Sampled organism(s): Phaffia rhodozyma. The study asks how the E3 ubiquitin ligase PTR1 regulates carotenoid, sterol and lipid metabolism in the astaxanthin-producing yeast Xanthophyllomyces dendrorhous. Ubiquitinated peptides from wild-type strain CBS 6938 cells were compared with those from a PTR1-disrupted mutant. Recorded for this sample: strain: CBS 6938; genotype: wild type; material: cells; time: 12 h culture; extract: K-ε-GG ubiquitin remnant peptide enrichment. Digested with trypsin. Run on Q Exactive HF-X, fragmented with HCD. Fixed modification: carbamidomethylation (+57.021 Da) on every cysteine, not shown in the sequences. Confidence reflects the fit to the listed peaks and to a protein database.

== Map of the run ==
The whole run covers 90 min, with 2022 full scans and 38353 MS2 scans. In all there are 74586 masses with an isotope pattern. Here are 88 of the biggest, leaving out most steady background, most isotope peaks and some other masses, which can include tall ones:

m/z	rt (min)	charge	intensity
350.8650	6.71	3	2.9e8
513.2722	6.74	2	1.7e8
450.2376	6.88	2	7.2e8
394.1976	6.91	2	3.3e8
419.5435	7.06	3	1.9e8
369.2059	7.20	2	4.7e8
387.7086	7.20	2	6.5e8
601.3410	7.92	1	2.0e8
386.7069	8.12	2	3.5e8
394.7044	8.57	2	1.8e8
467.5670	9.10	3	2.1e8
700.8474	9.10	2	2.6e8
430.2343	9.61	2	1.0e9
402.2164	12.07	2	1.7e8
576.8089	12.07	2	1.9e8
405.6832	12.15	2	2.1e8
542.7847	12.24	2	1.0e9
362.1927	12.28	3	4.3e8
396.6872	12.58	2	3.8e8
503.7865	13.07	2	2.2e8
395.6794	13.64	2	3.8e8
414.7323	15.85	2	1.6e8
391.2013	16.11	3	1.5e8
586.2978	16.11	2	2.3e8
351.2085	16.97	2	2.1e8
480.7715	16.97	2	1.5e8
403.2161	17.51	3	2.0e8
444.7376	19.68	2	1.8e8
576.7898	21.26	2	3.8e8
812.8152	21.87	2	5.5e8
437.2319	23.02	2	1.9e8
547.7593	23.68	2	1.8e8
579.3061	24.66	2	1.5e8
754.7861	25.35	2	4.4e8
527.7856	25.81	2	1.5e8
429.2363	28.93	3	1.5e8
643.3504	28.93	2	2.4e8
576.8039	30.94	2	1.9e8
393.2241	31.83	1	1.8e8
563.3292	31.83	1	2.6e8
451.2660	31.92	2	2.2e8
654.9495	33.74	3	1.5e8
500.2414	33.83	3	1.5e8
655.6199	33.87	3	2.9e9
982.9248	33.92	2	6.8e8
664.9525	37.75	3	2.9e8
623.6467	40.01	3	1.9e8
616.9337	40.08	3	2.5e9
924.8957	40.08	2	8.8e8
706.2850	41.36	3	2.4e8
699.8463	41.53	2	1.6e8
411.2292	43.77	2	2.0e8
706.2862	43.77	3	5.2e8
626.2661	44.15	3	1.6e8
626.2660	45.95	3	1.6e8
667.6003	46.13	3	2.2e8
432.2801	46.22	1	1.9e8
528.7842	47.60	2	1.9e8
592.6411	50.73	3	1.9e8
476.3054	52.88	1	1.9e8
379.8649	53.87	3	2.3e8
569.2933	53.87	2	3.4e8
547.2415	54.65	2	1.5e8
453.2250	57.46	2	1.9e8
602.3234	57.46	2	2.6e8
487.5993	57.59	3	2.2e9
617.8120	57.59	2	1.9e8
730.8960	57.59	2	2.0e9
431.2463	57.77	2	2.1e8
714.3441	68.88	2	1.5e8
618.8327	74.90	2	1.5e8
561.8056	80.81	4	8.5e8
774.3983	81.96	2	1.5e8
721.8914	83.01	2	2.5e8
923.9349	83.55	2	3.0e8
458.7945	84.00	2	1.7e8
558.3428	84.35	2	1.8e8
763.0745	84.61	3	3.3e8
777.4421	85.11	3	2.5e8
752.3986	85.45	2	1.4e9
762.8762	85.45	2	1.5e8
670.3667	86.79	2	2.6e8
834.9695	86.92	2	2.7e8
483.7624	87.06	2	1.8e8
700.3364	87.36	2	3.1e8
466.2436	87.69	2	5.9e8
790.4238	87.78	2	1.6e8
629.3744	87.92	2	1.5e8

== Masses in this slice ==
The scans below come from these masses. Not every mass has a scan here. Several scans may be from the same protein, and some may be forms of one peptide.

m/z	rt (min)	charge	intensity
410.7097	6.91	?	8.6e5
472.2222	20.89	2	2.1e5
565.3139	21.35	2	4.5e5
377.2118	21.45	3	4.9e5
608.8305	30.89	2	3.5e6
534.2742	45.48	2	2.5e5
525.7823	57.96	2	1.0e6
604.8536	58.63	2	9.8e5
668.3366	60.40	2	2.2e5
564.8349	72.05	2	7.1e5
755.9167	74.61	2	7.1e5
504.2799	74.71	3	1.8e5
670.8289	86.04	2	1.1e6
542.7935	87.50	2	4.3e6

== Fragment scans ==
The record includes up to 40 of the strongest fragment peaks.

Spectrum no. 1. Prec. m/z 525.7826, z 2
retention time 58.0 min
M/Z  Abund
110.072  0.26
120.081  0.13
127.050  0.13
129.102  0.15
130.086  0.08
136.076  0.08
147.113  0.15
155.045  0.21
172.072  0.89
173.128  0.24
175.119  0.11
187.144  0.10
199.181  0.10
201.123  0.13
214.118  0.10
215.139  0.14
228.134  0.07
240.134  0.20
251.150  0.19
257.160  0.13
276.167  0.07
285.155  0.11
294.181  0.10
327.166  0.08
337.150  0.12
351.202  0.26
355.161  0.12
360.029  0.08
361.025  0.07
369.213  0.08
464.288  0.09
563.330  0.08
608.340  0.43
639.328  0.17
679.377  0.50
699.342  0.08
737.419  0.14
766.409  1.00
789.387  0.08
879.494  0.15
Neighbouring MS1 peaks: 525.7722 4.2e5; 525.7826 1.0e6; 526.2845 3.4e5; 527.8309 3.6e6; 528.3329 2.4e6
Peaks accounted for:
y1	147.113
y2	294.181
y3	351.202
y4	464.288
y6	608.340
y7	679.377
y8	766.409
y9	879.494
b2	172.072
b3	285.155
y1-H2O	129.102
y1-NH3	130.086
b2-NH3	155.045
b4-NH3	355.161
a3	257.160
internal IS-CO	173.128
internal IS	201.123
internal NI	228.134
imm. F	120.081
Interpretation: GNISAGSLGFK
Assignment confidence: high
Protein: Uncharacterized protein (A0A0F7STH3, Phaffia rhodozyma)

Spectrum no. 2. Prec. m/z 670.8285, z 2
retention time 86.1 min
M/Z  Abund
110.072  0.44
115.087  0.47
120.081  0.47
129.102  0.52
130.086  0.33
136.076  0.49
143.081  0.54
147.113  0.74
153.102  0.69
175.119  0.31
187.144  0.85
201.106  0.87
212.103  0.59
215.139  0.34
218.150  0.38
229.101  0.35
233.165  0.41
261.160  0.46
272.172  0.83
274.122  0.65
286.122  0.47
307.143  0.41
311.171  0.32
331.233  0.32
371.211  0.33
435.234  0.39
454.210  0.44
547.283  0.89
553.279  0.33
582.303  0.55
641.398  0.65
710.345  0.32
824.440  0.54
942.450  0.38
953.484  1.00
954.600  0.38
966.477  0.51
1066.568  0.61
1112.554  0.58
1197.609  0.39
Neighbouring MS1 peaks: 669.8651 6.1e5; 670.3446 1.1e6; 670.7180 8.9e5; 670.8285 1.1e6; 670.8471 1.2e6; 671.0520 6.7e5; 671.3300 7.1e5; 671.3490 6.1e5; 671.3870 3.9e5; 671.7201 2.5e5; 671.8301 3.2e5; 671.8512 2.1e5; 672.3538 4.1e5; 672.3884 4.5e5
Peaks accounted for:
y1	147.113
y2	307.143
y3	454.210
y4	553.279
y7	942.450
y9	1112.554
b2	229.101
b3	286.122
y1-H2O	129.102
y1-NH3	130.086
a2	201.106
imm. F	120.081
Interpretation: PMGINFQVFCK
Assignment confidence: high
Protein: Uncharacterized protein (A0A0F7STH3, Phaffia rhodozyma)

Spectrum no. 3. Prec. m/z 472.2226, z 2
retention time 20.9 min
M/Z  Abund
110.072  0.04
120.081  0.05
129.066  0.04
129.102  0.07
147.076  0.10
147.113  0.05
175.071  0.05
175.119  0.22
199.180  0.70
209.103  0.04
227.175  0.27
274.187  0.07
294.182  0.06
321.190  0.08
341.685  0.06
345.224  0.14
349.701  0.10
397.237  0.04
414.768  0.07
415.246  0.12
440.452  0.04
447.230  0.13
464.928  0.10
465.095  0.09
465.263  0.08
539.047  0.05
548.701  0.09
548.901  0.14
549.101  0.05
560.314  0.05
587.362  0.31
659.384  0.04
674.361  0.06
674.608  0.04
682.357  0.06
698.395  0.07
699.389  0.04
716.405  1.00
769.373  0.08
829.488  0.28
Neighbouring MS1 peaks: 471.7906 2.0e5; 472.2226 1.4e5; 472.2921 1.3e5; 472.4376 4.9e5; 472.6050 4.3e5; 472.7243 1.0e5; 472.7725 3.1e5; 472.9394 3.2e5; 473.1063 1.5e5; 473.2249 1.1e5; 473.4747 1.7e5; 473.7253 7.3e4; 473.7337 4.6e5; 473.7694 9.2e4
Peaks accounted for:
y1	147.113
y2	294.182
y7	769.373
b2	175.071
y1-H2O	129.102
a2	147.076
imm. F	120.081
Interpretation: SSSSSDVFK
Assignment confidence: fairly high
Protein: Uncharacterized protein (A0A0F7STH3, Phaffia rhodozyma)

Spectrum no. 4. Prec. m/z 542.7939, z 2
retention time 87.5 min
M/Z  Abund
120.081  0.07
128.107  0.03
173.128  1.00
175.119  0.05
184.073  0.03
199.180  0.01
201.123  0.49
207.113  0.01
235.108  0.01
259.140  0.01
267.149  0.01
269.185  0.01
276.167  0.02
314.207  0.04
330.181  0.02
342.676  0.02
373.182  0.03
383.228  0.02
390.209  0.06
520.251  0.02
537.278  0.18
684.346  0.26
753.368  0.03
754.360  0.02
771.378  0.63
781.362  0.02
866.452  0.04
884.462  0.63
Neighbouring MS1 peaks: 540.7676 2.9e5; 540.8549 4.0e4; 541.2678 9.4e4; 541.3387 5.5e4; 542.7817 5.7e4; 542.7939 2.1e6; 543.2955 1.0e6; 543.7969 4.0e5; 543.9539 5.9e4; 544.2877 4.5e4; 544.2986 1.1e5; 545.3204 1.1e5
Peaks accounted for:
y1	175.119
y2	276.167
y3	390.209
y4	537.278
y5	684.346
y5++	342.676
y6	771.378
y7	884.462
b2	201.123
b3	314.207
y2-NH3	259.140
y3-NH3	373.182
y4-NH3	520.251
y6-H2O	753.368
y7-H2O	866.452
b4-H2O	383.228
a2	173.128
internal SF-CO	207.113
internal SF	235.108
imm. F	120.081
Interpretation: SILSFFNTR
Assignment confidence: high
Protein: Mitochondrial import inner membrane translocase subunit TIM54 (A0A0F7SV35, Phaffia rhodozyma)

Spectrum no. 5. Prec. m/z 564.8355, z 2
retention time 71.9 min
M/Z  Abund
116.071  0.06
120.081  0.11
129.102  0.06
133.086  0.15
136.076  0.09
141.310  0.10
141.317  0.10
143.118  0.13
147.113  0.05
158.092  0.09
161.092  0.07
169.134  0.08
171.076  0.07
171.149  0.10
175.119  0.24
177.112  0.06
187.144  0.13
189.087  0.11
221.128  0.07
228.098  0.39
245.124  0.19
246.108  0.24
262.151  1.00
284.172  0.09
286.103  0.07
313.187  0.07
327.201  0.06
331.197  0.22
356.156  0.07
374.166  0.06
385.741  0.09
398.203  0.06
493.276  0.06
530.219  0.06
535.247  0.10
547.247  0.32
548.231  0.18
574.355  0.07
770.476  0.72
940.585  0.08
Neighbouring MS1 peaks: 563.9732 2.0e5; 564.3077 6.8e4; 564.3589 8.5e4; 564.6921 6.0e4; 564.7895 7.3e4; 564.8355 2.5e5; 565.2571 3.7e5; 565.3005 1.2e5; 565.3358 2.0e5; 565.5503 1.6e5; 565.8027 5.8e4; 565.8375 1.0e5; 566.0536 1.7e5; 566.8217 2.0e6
Peaks accounted for:
y1	147.113
y5	574.355
y7	770.476
y7++	385.741
y9	940.585
b2	189.087
b3	246.108
y1-H2O	129.102
b2-H2O	171.076
b3-H2O	228.098
a2	161.092
internal PVNS	398.203
Interpretation: STGIPVNSLLK
Assignment confidence: high
Protein: p-loop containing nucleoside triphosphate hydrolase protein (A0A0F7SNF7, Phaffia rhodozyma)

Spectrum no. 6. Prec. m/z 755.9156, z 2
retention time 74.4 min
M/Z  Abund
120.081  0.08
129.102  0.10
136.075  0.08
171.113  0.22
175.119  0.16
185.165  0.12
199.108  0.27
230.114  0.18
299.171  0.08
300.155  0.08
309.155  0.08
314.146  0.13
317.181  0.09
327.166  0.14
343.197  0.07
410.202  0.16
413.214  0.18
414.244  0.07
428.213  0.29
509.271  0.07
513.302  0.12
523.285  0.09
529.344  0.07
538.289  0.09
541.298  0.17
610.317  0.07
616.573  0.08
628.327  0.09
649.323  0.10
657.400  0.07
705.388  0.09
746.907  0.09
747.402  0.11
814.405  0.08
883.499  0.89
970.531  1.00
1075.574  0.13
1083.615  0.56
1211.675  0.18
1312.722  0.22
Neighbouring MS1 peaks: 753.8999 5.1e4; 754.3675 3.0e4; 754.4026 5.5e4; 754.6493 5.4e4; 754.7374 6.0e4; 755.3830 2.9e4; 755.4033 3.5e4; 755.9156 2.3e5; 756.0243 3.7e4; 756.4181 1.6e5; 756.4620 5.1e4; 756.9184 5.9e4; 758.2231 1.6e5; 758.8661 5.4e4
Peaks accounted for:
y1	175.119
y4	529.344
y5	657.400
y7	883.499
y8	970.531
y9	1083.615
y10	1211.675
y11	1312.722
y12++	705.388
b2	199.108
b3	300.155
b4	428.213
b5	541.298
b6	628.327
b4-H2O	410.202
b5-H2O	523.285
b6-H2O	610.317
a2	171.113
a5	513.302
precursor-H2O++	746.907
precursor-NH3++	747.402
internal TQ	230.114
internal PTQ-H2O	309.155
internal PTQ	327.166
internal TQL	343.197
Interpretation: TPTQLSPEQLIQR
Assignment confidence: high
Protein: Mitochondrial import inner membrane translocase subunit TIM54 (A0A0F7SV35, Phaffia rhodozyma)

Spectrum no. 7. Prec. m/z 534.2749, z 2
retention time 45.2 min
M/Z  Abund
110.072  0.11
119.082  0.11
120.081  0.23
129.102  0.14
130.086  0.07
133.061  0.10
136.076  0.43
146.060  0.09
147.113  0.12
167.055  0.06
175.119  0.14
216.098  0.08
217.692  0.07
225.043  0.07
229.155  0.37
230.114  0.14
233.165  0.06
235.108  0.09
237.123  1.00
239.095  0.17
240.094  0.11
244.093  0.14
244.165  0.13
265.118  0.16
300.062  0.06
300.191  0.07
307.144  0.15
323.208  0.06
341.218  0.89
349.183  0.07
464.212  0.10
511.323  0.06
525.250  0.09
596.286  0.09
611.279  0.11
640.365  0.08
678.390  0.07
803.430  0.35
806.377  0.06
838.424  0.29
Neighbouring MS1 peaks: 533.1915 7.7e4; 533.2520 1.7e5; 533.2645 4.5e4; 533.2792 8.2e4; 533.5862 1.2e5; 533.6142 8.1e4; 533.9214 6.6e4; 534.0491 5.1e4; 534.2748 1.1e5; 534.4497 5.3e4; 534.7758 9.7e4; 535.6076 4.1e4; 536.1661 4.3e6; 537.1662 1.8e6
Peaks accounted for:
y1	147.113
y2	244.165
y3	341.218
y5	511.323
y6	640.365
y7	803.430
b2	265.118
y1-H2O	129.102
y1-NH3	130.086
y3-H2O	323.208
b7-H2O	806.377
a2	237.123
imm. Y	136.076
Interpretation: TYYEGLPPK
Assignment confidence: high
Protein: Mitochondrial import inner membrane translocase subunit TIM54 (A0A0F7SV35, Phaffia rhodozyma)

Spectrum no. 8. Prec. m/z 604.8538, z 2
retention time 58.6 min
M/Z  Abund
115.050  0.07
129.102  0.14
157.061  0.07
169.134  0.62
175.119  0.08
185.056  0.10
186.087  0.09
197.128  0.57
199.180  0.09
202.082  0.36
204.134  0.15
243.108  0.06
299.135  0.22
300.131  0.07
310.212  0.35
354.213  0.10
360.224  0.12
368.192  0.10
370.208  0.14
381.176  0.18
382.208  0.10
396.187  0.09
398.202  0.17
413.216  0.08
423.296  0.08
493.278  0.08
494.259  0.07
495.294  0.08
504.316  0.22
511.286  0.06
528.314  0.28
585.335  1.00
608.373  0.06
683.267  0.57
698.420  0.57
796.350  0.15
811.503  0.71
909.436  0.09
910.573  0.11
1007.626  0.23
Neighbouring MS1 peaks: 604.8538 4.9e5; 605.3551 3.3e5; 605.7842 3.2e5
Peaks accounted for:
y2	204.134
y4	360.224
y6	528.314
y7	585.335
y8	698.420
y9	811.503
y10	910.573
y11	1007.626
y11++	504.316
b2	202.082
b3	299.135
b4	398.202
b5	511.286
y1-H2O	129.102
b2-NH3	185.056
b4-NH3	381.176
b5-H2O	493.278
b5-NH3	494.259
a4	370.208
internal PV-CO	169.134
internal PV	197.128
internal PVL	310.212
internal PAGVG	382.208
internal PVLL	423.296
Interpretation: SNPVLLGPAGVGK
Assignment confidence: high
Protein: p-loop containing nucleoside triphosphate hydrolase protein (A0A0F7SNF7, Phaffia rhodozyma)

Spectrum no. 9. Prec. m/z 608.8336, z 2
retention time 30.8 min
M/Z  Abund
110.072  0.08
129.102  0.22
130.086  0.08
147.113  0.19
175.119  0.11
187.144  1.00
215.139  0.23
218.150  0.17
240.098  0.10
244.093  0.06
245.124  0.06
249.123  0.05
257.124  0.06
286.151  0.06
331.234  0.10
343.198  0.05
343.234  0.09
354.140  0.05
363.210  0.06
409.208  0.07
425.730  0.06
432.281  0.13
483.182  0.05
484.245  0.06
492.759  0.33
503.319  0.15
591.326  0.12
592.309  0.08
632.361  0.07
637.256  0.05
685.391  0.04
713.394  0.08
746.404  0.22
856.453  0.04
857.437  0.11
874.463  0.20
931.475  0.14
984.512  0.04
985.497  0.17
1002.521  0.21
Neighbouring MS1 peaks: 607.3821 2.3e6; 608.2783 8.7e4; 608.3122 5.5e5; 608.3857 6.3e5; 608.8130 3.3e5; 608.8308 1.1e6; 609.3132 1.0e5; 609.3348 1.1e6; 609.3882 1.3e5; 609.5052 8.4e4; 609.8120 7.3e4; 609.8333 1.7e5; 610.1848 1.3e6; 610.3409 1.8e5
Peaks accounted for:
y1	147.113
y2	218.150
y3	331.234
y4	432.281
y5	503.319
y6	632.361
y7	746.404
y8	874.463
y9	1002.521
b2	215.139
b3	343.198
y1-H2O	129.102
y1-NH3	130.086
y8-H2O	856.453
y8-NH3	857.437
y9-H2O	984.512
y9-NH3	985.497
y9-H2O++	492.759
a2	187.144
internal NE	244.093
internal QQ	257.124
Interpretation: TLQQNEATLAK
Assignment confidence: high
Protein: Uncharacterized protein (A0A0F7STH3, Phaffia rhodozyma)

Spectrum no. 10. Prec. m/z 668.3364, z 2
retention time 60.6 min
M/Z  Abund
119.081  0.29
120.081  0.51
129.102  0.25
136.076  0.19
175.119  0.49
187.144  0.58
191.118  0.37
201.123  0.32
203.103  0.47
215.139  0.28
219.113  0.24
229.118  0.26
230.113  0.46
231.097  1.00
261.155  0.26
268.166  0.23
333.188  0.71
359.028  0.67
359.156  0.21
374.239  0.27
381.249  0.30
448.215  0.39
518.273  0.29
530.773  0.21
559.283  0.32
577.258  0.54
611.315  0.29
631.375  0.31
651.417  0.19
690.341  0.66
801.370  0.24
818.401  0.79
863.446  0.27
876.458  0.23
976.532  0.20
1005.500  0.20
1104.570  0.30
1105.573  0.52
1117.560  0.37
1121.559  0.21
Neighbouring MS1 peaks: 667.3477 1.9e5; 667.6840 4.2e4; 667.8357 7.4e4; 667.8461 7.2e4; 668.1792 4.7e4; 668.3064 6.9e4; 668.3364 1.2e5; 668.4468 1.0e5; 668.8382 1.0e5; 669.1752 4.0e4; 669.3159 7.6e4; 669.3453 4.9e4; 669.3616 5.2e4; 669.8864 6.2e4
Peaks accounted for:
y2	261.155
y3	374.239
y6	631.375
y8	876.458
y9	1005.500
y10	1104.570
b2	231.097
y1-H2O	129.102
a2	203.103
y10 isotope	1105.573
Interpretation: TEVENMSAVLNK as its M+1 isotope
Assignment confidence: high
Protein: Uncharacterized protein (A0A0F7STH3, Phaffia rhodozyma)

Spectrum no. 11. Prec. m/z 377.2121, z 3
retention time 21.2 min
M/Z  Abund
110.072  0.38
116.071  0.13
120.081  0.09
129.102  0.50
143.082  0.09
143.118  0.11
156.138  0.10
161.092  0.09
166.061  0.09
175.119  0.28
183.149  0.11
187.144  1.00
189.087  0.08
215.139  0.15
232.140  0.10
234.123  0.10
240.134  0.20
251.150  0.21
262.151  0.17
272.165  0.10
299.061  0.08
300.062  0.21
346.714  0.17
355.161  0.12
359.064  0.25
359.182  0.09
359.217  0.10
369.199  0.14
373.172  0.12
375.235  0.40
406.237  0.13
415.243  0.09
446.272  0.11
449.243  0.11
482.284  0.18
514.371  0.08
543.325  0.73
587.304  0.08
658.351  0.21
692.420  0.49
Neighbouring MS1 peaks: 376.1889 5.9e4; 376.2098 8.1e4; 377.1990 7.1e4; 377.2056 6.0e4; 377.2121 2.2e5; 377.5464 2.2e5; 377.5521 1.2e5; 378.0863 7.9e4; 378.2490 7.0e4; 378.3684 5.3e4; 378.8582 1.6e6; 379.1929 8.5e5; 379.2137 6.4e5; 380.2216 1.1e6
Peaks accounted for:
y1	175.119
y2	262.151
y3	375.235
y4	446.272
y5	543.325
y5++	272.165
y6	658.351
b2	215.139
b5	587.304
y8-H2O++	449.243
b7-H2O++	369.199
a2	187.144
internal EKD-H2O	355.161
internal EKD	373.172
Interpretation: TIEKDPALSR
Assignment confidence: high
Protein: p-loop containing nucleoside triphosphate hydrolase protein (A0A0F7SNF7, Phaffia rhodozyma)

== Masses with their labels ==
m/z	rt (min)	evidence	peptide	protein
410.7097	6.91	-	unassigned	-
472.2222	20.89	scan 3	SSSSSDVFK	Uncharacterized protein (A0A0F7STH3)
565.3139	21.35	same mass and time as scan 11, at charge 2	TIEKDPALSR	p-loop containing nucleoside triphosphate hydrolase protein (A0A0F7SNF7)
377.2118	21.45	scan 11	TIEKDPALSR	p-loop containing nucleoside triphosphate hydrolase protein (A0A0F7SNF7)
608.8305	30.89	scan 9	TLQQNEATLAK	Uncharacterized protein (A0A0F7STH3)
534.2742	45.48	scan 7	TYYEGLPPK	Mitochondrial import inner membrane translocase subunit TIM54 (A0A0F7SV35)
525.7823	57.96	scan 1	GNISAGSLGFK	Uncharacterized protein (A0A0F7STH3)
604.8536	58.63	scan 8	SNPVLLGPAGVGK	p-loop containing nucleoside triphosphate hydrolase protein (A0A0F7SNF7)
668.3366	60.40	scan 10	TEVENMSAVLNK as its M+1 isotope	Uncharacterized protein (A0A0F7STH3)
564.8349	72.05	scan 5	STGIPVNSLLK	p-loop containing nucleoside triphosphate hydrolase protein (A0A0F7SNF7)
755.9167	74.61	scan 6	TPTQLSPEQLIQR	Mitochondrial import inner membrane translocase subunit TIM54 (A0A0F7SV35)
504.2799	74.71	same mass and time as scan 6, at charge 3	TPTQLSPEQLIQR	Mitochondrial import inner membrane translocase subunit TIM54 (A0A0F7SV35)
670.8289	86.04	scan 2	PMGINFQVFCK	Uncharacterized protein (A0A0F7STH3)
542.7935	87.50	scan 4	SILSFFNTR	Mitochondrial import inner membrane translocase subunit TIM54 (A0A0F7SV35)

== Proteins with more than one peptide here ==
- Scans 1, 2, 3, 9 and 10: 5 peptides of Uncharacterized protein (A0A0F7STH3, Phaffia rhodozyma). These scans cover residues 194-204, 313-321, 363-374, 385-395 and 417-427 of its 462 residues.
- Scans 4, 6 and 7: 3 peptides of Mitochondrial import inner membrane translocase subunit TIM54 (A0A0F7SV35, Phaffia rhodozyma). These scans cover residues 157-169, 297-305 and 373-381 of its 464 residues.
- Scans 5, 8 and 11: 3 peptides of p-loop containing nucleoside triphosphate hydrolase protein (A0A0F7SNF7, Phaffia rhodozyma). These scans cover residues 130-142, 251-260 and 477-487 of its 853 residues.